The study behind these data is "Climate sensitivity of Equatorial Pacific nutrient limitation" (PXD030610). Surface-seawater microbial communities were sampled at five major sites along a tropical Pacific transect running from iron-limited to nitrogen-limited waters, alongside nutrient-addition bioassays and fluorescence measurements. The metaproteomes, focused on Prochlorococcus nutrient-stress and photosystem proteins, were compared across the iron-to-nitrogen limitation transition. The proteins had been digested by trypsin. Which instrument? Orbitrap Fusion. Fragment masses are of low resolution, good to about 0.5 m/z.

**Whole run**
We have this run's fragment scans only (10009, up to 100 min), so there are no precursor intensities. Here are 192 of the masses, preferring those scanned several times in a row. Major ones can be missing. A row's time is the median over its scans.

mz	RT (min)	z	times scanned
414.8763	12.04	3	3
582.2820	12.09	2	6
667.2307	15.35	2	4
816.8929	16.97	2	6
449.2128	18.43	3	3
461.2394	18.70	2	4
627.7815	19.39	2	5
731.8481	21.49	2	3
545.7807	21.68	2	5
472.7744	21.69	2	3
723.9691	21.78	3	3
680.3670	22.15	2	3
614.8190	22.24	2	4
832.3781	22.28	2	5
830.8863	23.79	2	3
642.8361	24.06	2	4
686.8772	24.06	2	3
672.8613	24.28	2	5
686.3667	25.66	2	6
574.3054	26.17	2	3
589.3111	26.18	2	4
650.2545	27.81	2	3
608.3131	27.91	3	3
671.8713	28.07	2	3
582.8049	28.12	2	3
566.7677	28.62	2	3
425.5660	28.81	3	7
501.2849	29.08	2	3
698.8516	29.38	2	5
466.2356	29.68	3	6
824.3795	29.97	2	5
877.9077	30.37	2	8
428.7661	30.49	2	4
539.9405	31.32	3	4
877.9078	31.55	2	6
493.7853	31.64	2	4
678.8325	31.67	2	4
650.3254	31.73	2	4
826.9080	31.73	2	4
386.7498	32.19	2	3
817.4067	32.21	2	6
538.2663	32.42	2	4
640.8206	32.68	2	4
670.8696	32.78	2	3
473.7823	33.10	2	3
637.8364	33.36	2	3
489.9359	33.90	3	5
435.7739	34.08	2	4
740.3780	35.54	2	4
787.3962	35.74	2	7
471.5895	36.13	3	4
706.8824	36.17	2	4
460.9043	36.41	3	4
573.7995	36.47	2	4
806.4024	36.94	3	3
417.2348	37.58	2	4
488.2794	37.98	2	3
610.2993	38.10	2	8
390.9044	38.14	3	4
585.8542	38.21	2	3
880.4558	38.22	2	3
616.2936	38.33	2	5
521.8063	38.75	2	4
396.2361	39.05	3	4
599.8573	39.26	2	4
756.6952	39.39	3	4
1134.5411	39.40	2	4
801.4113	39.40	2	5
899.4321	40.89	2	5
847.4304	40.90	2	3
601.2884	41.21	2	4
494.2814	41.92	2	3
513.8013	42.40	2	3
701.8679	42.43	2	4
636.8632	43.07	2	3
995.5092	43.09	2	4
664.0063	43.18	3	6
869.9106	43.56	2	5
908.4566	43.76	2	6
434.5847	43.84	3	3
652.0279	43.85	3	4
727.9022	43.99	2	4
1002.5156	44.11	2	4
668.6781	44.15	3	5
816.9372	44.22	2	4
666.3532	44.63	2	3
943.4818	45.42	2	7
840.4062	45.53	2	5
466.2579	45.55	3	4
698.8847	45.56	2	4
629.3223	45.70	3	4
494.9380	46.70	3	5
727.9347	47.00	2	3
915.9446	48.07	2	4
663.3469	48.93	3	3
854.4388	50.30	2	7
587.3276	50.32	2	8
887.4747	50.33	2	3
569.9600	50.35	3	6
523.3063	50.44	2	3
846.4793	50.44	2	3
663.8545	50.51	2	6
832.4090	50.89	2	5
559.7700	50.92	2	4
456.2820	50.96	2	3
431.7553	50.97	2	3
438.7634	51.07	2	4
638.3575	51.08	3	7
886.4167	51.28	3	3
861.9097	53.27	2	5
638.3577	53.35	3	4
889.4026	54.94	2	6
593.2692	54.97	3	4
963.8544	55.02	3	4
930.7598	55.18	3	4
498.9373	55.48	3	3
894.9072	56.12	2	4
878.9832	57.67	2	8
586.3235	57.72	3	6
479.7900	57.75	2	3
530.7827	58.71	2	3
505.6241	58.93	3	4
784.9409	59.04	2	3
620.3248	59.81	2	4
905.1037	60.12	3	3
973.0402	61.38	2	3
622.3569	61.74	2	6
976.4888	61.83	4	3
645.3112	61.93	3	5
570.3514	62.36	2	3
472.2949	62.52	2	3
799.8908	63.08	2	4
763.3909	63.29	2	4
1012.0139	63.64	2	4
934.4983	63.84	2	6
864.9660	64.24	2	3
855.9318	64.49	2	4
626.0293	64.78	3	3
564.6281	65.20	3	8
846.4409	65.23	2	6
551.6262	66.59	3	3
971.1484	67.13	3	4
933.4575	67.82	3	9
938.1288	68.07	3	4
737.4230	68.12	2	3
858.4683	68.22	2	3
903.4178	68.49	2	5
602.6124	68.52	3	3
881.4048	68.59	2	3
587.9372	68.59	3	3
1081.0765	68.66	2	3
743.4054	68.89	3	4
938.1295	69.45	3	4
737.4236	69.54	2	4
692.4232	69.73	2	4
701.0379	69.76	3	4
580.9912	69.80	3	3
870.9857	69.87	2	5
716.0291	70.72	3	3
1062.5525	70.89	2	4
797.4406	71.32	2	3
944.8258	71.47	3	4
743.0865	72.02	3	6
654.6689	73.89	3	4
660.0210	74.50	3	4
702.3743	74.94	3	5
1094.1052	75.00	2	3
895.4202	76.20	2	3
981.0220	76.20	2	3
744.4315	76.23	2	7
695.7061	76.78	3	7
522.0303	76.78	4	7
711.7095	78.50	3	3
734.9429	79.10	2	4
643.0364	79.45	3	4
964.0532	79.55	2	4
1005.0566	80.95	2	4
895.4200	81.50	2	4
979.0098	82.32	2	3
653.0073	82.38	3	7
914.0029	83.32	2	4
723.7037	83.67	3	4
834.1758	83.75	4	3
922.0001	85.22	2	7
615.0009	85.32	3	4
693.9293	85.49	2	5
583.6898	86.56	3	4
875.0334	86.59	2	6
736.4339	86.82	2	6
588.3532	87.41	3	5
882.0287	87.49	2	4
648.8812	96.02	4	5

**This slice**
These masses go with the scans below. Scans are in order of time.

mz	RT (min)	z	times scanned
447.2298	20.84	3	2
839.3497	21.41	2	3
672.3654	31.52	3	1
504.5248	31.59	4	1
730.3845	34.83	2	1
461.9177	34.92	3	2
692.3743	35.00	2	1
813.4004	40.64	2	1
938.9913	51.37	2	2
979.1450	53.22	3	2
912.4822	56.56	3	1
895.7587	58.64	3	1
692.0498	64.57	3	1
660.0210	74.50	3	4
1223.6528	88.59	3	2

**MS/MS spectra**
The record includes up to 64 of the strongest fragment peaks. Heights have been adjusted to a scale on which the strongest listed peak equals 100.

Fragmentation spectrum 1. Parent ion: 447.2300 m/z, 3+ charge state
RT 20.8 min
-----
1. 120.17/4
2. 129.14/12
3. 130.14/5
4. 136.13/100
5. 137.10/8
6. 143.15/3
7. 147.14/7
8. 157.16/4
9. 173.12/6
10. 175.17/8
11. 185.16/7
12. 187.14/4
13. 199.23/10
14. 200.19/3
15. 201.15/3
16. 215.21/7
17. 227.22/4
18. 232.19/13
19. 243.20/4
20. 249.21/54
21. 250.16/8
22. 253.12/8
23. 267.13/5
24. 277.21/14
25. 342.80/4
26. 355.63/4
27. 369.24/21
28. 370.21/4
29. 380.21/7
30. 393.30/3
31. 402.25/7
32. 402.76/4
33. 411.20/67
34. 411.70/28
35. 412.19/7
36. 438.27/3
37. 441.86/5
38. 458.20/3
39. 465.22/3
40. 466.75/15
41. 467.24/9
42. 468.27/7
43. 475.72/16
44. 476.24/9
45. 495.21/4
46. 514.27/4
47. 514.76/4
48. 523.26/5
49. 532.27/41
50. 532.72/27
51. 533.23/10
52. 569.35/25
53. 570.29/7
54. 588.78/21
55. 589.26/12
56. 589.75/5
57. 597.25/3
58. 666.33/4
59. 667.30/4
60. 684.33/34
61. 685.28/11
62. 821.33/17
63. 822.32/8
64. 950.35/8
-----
Call: YLLEHDTVHGR (prob. 99%)
Assigned peaks: 175.17 (y1); 232.19 (y2); 369.24 (y3); 569.35 (y5); 684.33 (y6); 342.80 (y6++); 821.33 (y7); 411.20 (y7++); 475.72 (y8++); 532.27 (y9++); 588.78 (y10++); 277.21 (b2); 157.16 (y1-H2O); 666.33 (y6-H2O); 466.75 (y8-H2O++); 249.21 (a2); 136.13 (imm(Y)); 370.21 (y3 isotope); 570.29 (y5 isotope); 685.28 (y6 isotope); 822.32 (y7 isotope)

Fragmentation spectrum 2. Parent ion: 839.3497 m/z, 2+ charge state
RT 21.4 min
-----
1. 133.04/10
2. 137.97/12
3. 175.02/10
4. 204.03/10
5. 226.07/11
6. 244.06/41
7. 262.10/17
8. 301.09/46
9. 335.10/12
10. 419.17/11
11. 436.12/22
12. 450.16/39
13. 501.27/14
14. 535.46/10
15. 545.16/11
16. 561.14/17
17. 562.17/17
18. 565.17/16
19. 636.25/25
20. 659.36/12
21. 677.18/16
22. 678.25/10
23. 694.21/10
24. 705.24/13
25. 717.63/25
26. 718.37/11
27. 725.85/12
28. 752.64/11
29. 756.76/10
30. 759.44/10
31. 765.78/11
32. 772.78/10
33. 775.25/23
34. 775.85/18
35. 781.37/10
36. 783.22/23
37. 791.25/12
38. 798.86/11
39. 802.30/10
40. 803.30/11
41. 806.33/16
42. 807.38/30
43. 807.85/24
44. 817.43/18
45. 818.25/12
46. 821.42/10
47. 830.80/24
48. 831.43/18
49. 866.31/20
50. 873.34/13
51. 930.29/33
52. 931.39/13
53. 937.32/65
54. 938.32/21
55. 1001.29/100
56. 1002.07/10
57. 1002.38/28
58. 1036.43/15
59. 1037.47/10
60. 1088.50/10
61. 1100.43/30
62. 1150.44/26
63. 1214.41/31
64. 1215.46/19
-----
Call: DQGYNVSMM[+15.9949]ADSTSR (prob. 80%); alternatively DQGYNVSM[+15.9949]MADSTSR (prob. 15%)
Assigned peaks for the first candidate: 175.02 (y1); 262.10 (y2); 450.16 (y4); 565.17 (y5); 636.25 (y6); 783.22 (y7); 1001.29 (y9); 501.27 (y9++); 1100.43 (y10); 1214.41 (y11); 244.06 (b2); 301.09 (b3); 677.18 (b6); 226.07 (b2-H2O); 561.14 (b5-NH3); 436.12 (a4); 1215.46 (y11 isotope)

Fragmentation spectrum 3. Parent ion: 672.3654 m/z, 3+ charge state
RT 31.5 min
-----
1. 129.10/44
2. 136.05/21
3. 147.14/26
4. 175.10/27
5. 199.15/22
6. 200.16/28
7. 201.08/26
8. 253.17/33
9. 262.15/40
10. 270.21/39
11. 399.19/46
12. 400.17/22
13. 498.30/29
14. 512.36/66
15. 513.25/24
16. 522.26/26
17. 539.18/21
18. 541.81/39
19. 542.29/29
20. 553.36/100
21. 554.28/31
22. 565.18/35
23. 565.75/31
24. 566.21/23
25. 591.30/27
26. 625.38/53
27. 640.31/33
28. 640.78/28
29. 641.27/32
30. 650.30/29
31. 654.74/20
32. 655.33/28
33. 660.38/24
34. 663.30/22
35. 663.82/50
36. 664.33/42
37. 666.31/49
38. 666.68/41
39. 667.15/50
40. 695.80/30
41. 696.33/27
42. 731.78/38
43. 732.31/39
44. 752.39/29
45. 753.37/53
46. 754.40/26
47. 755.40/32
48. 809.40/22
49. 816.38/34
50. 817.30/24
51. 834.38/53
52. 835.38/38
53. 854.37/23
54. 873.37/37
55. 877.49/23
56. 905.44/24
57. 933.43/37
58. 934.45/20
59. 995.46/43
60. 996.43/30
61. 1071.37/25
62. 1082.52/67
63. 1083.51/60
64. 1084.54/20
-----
Call: LRPGEPPSVSGGQQLLHSR (prob. 99%)
Assigned peaks: 175.10 (y1); 262.15 (y2); 399.19 (y3); 200.16 (y3++); 512.36 (y4); 625.38 (y5); 753.37 (y6); 995.46 (y9); 498.30 (y9++); 1082.52 (y10); 541.81 (y10++); 591.30 (y11++); 732.31 (y14++); 873.37 (y17++); 270.21 (b2); 136.05 (b2++); 553.36 (b5); 650.30 (b6); 834.38 (b8); 933.43 (b9); 539.18 (b11++); 695.80 (b14++); 752.39 (b15++); 809.40 (b16++); 877.49 (b17++); 253.17 (b2-NH3); 666.31 (parent-H2O+++); 513.25 (y4 isotope); 554.28 (b5 isotope); 754.40 (y6 isotope); 934.45 (b9 isotope); 996.43 (y9 isotope)

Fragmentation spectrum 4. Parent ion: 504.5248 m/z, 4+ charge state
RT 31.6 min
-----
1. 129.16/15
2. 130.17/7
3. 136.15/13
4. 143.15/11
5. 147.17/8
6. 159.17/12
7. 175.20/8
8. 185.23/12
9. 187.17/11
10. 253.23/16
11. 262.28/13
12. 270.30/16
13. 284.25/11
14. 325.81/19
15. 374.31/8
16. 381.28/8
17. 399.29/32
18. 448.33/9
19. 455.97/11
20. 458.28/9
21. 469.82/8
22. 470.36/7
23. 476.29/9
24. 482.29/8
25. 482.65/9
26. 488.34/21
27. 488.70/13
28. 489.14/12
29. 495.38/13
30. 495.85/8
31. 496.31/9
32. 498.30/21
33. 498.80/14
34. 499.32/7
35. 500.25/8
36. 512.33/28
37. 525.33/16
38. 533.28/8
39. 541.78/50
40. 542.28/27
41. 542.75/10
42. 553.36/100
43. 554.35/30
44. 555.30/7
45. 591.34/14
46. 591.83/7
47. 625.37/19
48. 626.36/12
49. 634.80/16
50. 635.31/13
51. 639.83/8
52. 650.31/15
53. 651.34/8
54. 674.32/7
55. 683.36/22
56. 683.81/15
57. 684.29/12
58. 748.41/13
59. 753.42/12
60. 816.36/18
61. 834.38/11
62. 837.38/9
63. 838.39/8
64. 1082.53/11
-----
Same neutral mass as scan 3, at another charge and at about the same time. Recurring here: that scan's y3, y4, y5, y6, y9++, y10, y10++ and y11++.
Call: LRPGEPPSVSGGQQLLHSR (prob. 99%)
Assigned peaks: 175.20 (y1); 262.28 (y2); 399.29 (y3); 512.33 (y4); 625.37 (y5); 753.42 (y6); 469.82 (y8++); 498.30 (y9++); 1082.53 (y10); 541.78 (y10++); 591.34 (y11++); 683.36 (y13++); 270.30 (b2); 553.36 (b5); 650.31 (b6); 325.81 (b6++); 374.31 (b7++); 834.38 (b8); 381.28 (y3-H2O); 495.38 (y4-NH3); 674.32 (y13-H2O++); 253.23 (b2-NH3); 634.80 (y12++ or y18+++); 500.25 (parent-H2O++++); 554.35 (b5 isotope); 651.34 (b6 isotope)

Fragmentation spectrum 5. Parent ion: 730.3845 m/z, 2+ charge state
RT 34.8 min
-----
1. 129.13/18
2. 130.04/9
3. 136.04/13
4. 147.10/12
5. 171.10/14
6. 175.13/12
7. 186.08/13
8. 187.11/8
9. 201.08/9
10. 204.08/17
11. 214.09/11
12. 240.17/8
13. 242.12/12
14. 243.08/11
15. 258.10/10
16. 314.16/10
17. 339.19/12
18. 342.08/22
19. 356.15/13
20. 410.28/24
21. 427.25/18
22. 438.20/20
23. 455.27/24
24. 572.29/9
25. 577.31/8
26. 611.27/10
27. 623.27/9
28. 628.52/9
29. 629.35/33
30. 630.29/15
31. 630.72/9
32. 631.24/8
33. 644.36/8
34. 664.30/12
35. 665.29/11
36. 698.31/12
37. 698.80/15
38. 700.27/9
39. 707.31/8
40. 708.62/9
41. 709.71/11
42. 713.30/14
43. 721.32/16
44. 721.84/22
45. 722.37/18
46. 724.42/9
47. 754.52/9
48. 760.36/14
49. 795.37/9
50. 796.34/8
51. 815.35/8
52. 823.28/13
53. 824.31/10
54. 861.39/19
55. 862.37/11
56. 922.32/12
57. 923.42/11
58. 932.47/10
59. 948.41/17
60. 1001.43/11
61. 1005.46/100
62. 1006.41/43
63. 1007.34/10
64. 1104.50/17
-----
Call: IGANVGSTMGPTGLGK (prob. 99%)
Assigned peaks: 147.10 (y1); 204.08 (y2); 572.29 (y6); 629.35 (y7); 760.36 (y8); 861.39 (y9); 948.41 (y10); 1005.46 (y11); 1104.50 (y12); 171.10 (b2); 242.12 (b3); 356.15 (b4); 455.27 (b5); 700.27 (b8); 186.08 (y2-H2O); 611.27 (y7-H2O); 339.19 (b4-NH3); 438.20 (b5-NH3); 214.09 (a3); 427.25 (a5); 721.32 (parent-H2O++); 630.29 (y7 isotope); 862.37 (y9 isotope); 1006.41 (y11 isotope)

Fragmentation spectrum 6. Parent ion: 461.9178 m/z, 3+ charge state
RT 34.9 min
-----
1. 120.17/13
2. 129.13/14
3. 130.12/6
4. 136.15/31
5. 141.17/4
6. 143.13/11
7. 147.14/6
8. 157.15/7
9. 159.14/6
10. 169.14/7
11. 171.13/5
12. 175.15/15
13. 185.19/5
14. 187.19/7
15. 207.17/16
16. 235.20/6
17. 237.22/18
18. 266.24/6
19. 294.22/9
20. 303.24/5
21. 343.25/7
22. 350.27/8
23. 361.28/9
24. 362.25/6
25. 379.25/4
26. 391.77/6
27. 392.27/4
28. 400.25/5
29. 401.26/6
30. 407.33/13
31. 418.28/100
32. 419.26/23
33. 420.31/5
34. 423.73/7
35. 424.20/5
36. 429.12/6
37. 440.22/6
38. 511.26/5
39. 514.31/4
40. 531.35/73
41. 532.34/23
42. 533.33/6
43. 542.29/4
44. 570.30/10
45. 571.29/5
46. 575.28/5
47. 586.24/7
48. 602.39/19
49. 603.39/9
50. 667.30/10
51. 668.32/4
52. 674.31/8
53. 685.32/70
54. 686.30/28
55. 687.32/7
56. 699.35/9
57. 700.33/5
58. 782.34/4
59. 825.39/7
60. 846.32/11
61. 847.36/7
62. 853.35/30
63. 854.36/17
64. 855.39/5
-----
Call: VHGIYDPAIGSVR (prob. 99%)
Assigned peaks: 175.15 (y1); 361.28 (y3); 418.28 (y4); 531.35 (y5); 602.39 (y6); 699.35 (y7); 350.27 (y7++); 237.22 (b2); 294.22 (b3); 407.33 (b4); 570.30 (b5); 685.32 (b6); 782.34 (b7); 391.77 (b7++); 853.35 (b8); 157.15 (y1-H2O); 400.25 (y4-H2O); 401.26 (y4-NH3); 514.31 (y5-NH3); 667.30 (b6-H2O); 136.15 (imm(Y)); 419.26 (y4 isotope); 532.34 (y5 isotope); 571.29 (b5 isotope); 603.39 (y6 isotope); 668.32 (b6-H2O isotope); 686.30 (b6 isotope); 700.33 (y7 isotope); 854.36 (b8 isotope)

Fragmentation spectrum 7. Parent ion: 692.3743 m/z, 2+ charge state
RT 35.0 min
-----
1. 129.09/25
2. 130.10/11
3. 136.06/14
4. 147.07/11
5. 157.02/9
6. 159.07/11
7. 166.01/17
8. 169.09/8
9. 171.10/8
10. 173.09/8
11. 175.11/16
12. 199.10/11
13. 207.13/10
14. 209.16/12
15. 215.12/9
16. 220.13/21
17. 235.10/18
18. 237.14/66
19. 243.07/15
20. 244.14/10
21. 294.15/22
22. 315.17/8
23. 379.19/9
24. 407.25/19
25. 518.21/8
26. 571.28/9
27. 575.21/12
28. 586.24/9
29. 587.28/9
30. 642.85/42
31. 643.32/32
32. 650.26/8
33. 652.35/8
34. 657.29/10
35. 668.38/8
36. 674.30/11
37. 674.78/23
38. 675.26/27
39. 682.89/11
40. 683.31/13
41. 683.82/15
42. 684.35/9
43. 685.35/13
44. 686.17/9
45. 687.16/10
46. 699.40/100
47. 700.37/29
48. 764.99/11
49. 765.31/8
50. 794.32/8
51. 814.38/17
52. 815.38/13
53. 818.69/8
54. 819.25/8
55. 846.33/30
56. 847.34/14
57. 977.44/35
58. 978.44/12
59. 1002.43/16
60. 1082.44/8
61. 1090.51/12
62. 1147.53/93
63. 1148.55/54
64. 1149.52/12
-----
Same neutral mass as scan 6, at another charge and at about the same time. Recurring here: that scan's b2, b3, b4, b6, y1 and y7.
Call: VHGIYDPAIGSVR (prob. 99%)
Assigned peaks: 175.11 (y1); 699.40 (y7); 814.38 (y8); 977.44 (y9); 1090.51 (y10); 1147.53 (y11); 642.85 (y12++); 237.14 (b2); 294.15 (b3); 407.25 (b4); 685.35 (b6); 157.02 (y1-H2O); 668.38 (b6-NH3); 765.31 (b7-NH3); 209.16 (a2); 379.19 (a4); 657.29 (a6); 683.31 (parent-H2O++); 136.06 (imm(Y)); 700.37 (y7 isotope); 978.44 (y9 isotope); 1148.55 (y11 isotope)

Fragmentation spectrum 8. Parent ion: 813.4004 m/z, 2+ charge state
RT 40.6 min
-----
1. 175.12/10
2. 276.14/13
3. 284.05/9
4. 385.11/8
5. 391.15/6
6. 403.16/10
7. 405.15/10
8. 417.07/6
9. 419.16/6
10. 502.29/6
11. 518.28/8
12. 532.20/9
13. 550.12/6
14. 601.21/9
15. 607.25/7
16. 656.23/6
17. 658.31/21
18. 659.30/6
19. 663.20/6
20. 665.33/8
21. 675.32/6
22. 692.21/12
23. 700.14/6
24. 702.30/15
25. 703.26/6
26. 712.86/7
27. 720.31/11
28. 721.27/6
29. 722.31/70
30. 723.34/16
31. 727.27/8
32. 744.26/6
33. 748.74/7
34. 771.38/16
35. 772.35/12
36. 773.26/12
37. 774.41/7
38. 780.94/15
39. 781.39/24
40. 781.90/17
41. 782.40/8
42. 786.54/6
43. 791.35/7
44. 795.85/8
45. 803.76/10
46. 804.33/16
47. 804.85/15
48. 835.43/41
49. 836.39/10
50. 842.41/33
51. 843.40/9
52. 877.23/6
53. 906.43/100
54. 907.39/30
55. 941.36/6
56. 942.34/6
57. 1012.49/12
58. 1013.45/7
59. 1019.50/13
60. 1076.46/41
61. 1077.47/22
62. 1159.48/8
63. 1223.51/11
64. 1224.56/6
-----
Call: ATETM[+15.9949]GIALGM[+15.9949]IETR (prob. 99%)
Assigned peaks: 175.12 (y1); 276.14 (y2); 405.15 (y3); 518.28 (y4); 665.33 (y5); 722.31 (y6); 835.43 (y7); 906.43 (y8); 1019.50 (y9); 1076.46 (y10); 1223.51 (y11); 727.27 (y13++); 403.16 (b4); 550.12 (b5); 607.25 (b6); 720.31 (b7); 791.35 (b8); 284.05 (b3-H2O); 385.11 (b4-H2O); 532.20 (b5-H2O); 702.30 (b7-H2O); 773.26 (b8-H2O); 804.33 (parent-H2O++); 703.26 (b7-H2O isotope); 721.27 (b7 isotope); 723.34 (y6 isotope); 774.41 (b8-H2O isotope); 836.39 (y7 isotope); 907.39 (y8 isotope); 1077.47 (y10 isotope); 1224.56 (y11 isotope)

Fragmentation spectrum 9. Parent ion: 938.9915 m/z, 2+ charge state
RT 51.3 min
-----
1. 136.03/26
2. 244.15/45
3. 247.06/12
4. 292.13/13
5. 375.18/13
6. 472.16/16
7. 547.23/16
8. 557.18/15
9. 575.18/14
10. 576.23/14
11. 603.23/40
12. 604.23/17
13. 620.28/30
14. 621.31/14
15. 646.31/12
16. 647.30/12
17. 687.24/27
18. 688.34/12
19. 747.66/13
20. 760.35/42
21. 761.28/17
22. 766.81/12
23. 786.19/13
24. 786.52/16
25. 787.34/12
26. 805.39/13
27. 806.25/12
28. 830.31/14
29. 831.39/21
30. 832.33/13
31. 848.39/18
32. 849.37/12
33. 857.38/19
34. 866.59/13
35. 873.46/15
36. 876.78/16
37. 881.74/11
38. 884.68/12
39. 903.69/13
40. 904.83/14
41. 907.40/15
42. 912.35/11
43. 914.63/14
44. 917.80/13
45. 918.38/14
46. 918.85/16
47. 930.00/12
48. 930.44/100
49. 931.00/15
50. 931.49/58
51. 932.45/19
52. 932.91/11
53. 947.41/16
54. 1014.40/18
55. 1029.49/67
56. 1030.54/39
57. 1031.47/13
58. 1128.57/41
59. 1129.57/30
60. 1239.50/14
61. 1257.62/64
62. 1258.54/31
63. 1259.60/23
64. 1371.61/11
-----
Call: GAYTNIEVVGINVTSDPK (prob. 99%)
Assigned peaks: 244.15 (y2); 547.23 (y5); 646.31 (y6); 760.35 (y7); 873.46 (y8); 930.44 (y9); 1029.49 (y10); 1128.57 (y11); 1257.62 (y12); 292.13 (b3); 620.28 (b6); 848.39 (b8); 947.41 (b9); 375.18 (b4-H2O); 603.23 (b6-NH3); 830.31 (b8-H2O); 831.39 (b8-NH3); 930.00 (parent-H2O++); 136.03 (imm(Y)); 604.23 (b6-NH3 isotope); 621.31 (b6 isotope); 761.28 (y7 isotope); 832.33 (b8-NH3 isotope); 849.37 (b8 isotope); 1030.54 (y10 isotope); 1129.57 (y11 isotope); 1258.54 (y12 isotope)

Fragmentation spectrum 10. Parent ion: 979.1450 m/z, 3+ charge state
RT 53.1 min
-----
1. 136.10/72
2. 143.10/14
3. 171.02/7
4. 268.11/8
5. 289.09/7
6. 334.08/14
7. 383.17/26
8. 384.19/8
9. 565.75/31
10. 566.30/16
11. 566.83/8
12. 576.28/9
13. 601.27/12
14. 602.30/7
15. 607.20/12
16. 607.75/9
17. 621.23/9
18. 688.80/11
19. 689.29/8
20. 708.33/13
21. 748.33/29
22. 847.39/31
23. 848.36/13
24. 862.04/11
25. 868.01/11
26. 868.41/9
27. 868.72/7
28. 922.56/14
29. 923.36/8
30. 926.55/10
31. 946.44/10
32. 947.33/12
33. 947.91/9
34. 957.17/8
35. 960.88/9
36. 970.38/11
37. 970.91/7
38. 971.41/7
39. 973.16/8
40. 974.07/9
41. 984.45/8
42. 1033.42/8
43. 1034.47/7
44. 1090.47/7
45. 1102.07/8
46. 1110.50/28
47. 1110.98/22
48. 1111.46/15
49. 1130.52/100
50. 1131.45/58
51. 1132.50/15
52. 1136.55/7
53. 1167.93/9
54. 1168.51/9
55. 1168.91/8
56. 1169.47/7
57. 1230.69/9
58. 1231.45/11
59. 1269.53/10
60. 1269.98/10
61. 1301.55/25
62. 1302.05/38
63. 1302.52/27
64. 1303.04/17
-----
Call: GIYPAVDPLDSTSTM[+15.9949]LQPSVVGDEHYK (prob. 90%)
Assigned peaks: 576.28 (y4); 289.09 (y4++); 748.33 (y6); 847.39 (y7); 946.44 (y8); 1033.42 (y9); 1130.52 (y10); 565.75 (y10++); 947.91 (y17++); 708.33 (y19+++); 1110.98 (y20++); 1168.51 (y21++); 1302.05 (y24++); 868.41 (y24+++); 922.56 (y25+++); 171.02 (b2); 334.08 (b3); 601.27 (b6); 926.55 (b9); 143.10 (a2); 973.16 (parent-H2O+++); 136.10 (imm(Y)); 848.36 (y7 isotope); 1131.45 (y10 isotope)

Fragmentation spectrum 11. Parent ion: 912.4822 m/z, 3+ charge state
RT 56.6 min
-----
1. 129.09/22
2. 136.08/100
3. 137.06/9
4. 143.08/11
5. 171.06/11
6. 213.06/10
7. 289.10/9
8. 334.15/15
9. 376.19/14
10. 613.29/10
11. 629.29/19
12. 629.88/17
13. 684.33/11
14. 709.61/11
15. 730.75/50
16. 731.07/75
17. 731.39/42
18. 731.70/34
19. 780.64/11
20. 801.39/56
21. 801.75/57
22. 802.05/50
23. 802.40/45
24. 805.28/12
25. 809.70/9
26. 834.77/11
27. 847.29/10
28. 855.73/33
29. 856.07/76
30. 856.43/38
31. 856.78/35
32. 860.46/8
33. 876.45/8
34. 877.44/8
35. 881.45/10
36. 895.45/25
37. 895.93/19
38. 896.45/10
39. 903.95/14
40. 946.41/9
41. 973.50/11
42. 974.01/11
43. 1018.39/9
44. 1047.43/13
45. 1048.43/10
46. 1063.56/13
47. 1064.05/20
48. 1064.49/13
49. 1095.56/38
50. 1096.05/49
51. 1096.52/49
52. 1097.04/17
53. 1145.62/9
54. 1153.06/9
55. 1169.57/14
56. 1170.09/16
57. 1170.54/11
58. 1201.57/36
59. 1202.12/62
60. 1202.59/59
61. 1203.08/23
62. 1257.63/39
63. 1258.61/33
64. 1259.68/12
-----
Call: no reliable match

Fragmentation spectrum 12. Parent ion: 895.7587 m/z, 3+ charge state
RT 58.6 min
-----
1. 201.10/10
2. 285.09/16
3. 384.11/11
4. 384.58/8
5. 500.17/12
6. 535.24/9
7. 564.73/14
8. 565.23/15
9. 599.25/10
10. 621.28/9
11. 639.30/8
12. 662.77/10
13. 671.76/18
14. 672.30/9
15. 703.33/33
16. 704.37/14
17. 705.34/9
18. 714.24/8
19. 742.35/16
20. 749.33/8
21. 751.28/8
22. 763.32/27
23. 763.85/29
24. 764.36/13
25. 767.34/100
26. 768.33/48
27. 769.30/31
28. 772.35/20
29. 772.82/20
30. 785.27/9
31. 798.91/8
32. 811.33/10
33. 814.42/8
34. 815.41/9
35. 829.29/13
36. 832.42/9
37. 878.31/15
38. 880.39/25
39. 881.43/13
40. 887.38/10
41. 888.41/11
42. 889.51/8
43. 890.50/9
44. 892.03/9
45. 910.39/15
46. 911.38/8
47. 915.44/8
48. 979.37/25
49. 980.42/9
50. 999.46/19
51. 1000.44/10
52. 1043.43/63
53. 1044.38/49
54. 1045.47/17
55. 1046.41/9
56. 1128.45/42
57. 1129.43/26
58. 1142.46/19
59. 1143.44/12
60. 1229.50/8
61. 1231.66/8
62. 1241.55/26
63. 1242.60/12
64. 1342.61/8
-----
Call: AYHEQLSVAEITNSVFEPAGM[+15.9949]M[+15.9949]TK (prob. 90%)
Assigned peaks: 599.25 (y5); 767.34 (y7); 384.11 (y7++); 1043.43 (y9); 1142.46 (y10); 1229.50 (y11); 742.35 (b6); 829.29 (b7); 999.46 (b9); 500.17 (b9++); 1128.45 (b10); 565.23 (b10++); 1241.55 (b11); 621.28 (b11++); 1342.61 (b12); 671.76 (b12++); 772.35 (b14++); 749.33 (y7-H2O); 878.31 (y8-H2O); 811.33 (b7-H2O); 910.39 (b8-H2O); 662.77 (b12-H2O++); 763.32 (b14-H2O++); 768.33 (y7 isotope); 1000.44 (b9 isotope); 1044.38 (y9 isotope); 1129.43 (b10 isotope); 1143.44 (y10 isotope); 1242.60 (b11 isotope)

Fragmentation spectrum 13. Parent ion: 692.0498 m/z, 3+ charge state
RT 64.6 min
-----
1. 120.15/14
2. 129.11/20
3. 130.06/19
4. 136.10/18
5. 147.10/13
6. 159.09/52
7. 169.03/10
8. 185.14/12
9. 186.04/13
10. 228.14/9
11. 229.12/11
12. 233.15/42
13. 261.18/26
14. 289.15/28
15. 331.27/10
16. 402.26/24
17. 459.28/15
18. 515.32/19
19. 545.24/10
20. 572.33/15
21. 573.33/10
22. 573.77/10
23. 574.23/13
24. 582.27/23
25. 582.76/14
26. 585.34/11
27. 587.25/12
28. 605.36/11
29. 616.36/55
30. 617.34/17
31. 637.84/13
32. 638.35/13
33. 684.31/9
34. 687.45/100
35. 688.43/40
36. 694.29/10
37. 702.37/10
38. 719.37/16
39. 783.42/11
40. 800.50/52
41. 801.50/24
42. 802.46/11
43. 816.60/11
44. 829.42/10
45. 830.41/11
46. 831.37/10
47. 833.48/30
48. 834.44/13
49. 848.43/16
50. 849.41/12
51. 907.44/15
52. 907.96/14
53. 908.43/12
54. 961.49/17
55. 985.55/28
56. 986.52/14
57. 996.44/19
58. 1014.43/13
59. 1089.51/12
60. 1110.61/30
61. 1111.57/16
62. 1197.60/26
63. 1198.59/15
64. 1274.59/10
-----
Call: FLNSKEELQGQIATLLGGR (prob. 99%)
Assigned peaks: 289.15 (y3); 402.26 (y4); 515.32 (y5); 616.36 (y6); 687.45 (y7); 800.50 (y8); 985.55 (y10); 907.44 (y17++); 261.18 (b2); 719.37 (b6); 848.43 (b7); 961.49 (b8); 1089.51 (b9); 545.24 (b9++); 573.77 (b10++); 1274.59 (b11); 637.84 (b11++); 694.29 (b12++); 783.42 (y8-NH3); 572.33 (b5-H2O); 702.37 (b6-NH3); 830.41 (b7-H2O); 233.15 (a2); 120.15 (imm(F)); 617.34 (y6 isotope); 688.43 (y7 isotope); 801.50 (y8 isotope); 986.52 (y10 isotope)

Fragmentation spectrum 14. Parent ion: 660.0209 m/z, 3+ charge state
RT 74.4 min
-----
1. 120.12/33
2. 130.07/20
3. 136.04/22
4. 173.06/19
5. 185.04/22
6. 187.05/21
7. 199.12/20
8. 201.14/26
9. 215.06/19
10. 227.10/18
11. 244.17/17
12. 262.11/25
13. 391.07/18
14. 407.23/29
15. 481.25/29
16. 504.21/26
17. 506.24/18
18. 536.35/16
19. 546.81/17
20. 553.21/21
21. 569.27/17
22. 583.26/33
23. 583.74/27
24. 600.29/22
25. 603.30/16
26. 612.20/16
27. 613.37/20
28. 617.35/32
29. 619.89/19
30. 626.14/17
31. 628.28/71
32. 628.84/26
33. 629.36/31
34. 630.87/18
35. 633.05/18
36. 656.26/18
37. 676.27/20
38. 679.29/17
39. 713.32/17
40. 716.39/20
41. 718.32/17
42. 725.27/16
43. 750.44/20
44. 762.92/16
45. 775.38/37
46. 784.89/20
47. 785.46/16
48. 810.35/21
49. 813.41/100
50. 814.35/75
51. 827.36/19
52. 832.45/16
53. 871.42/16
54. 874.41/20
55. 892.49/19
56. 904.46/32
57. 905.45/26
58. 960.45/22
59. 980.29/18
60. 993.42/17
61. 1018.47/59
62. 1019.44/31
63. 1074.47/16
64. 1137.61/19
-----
Call: RIPNFFENFPVILEDK (prob. 99%)
Assigned peaks: 262.11 (y2); 391.07 (y3); 504.21 (y4); 617.35 (y5); 716.39 (y6); 813.41 (y7); 407.23 (y7++); 960.45 (y8); 1074.47 (y9); 676.27 (y11++); 481.25 (b4); 628.28 (b5); 775.38 (b6); 904.46 (b7); 1018.47 (b8); 583.26 (b9++); 130.07 (y1-NH3); 785.46 (b13-H2O++); 600.29 (y5-NH3 or a5); 120.12 (imm(F)); 1019.44 (b8 isotope)

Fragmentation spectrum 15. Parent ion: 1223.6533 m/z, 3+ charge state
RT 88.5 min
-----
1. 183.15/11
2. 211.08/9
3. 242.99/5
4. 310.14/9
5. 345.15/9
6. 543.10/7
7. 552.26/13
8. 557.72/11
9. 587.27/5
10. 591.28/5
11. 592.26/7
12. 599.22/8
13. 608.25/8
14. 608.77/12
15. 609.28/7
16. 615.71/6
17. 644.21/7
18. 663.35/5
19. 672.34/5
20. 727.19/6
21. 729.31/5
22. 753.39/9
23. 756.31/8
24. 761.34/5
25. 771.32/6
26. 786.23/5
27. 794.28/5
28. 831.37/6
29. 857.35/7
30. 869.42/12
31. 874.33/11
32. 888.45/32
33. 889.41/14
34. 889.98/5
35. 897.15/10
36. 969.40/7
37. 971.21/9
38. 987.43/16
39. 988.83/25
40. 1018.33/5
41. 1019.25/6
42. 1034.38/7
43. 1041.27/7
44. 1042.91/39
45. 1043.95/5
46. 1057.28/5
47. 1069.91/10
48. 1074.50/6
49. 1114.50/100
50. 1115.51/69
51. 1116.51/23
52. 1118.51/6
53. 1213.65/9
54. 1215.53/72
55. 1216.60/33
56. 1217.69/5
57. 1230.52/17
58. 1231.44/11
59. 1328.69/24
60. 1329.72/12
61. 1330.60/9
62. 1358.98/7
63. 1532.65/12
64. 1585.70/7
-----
Call: LFSENPDAISGVILEPIVGNAGFITPEPGFLEGLR (prob. 90%)
Assigned peaks: 345.15 (y3); 587.27 (y5); 888.45 (y8); 1114.50 (y10); 557.72 (y10++); 1215.53 (y11); 608.77 (y11++); 1328.69 (y12); 1532.65 (y14); 1042.91 (y20++); 591.28 (b5); 874.33 (b8); 987.43 (b9); 1074.50 (b10); 1230.52 (b12); 615.71 (b12++); 1585.70 (b15); 242.99 (b2-H2O); 786.23 (b7-NH3); 857.35 (b8-NH3); 969.40 (b9-H2O); 889.41 (y8 isotope); 1115.51 (y10 isotope); 1216.60 (y11 isotope); 1231.44 (b12 isotope); 1329.72 (y12 isotope)

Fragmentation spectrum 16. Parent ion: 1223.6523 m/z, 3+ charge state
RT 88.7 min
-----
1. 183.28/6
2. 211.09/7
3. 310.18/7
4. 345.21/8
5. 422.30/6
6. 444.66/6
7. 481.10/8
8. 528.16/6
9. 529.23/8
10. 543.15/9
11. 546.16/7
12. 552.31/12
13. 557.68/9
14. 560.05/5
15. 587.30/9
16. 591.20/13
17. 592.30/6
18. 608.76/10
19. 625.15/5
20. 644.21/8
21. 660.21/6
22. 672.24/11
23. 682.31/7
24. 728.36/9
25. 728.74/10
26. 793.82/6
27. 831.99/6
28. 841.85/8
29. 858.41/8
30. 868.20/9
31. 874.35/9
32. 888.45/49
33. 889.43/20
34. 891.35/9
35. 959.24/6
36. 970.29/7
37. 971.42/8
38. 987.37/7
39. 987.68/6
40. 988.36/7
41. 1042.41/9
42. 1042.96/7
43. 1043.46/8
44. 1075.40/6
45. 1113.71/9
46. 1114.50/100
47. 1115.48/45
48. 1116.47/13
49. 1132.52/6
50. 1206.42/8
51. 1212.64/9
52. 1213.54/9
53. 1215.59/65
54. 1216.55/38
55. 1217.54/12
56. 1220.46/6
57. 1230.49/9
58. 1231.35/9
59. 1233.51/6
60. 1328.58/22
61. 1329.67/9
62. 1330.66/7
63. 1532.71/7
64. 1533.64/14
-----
Same precursor as scan 15 and at about the same time. Recurring here: scan 15's y8, y10, y10++, y11, y11++, y12, y14 and y20++.
Call: LFSENPDAISGVILEPIVGNAGFITPEPGFLEGLR (prob. 90%)
Assigned peaks: 345.21 (y3); 587.30 (y5); 888.45 (y8); 444.66 (y8++); 1114.50 (y10); 557.68 (y10++); 1215.59 (y11); 608.76 (y11++); 1328.58 (y12); 1532.71 (y14); 1042.41 (y20++); 591.20 (b5); 874.35 (b8); 987.37 (b9); 1230.49 (b12); 672.24 (b13++); 1213.54 (b12-NH3); 592.30 (b5 isotope); 889.43 (y8 isotope); 1115.48 (y10 isotope); 1216.55 (y11 isotope); 1329.67 (y12 isotope)

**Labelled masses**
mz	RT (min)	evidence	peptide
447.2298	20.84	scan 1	YLLEHDTVHGR
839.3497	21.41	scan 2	DQGYNVSMM[+15.9949]ADSTSR (site uncertain)
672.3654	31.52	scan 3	LRPGEPPSVSGGQQLLHSR
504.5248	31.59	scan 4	LRPGEPPSVSGGQQLLHSR
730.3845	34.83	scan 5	IGANVGSTMGPTGLGK
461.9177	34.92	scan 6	VHGIYDPAIGSVR
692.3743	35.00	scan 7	VHGIYDPAIGSVR
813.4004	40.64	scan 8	ATETM[+15.9949]GIALGM[+15.9949]IETR
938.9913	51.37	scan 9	GAYTNIEVVGINVTSDPK
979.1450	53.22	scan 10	GIYPAVDPLDSTSTM[+15.9949]LQPSVVGDEHYK
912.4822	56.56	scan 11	unknown
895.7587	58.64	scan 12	AYHEQLSVAEITNSVFEPAGM[+15.9949]M[+15.9949]TK
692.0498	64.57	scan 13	FLNSKEELQGQIATLLGGR
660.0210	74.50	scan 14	RIPNFFENFPVILEDK
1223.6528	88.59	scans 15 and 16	LFSENPDAISGVILEPIVGNAGFITPEPGFLEGLR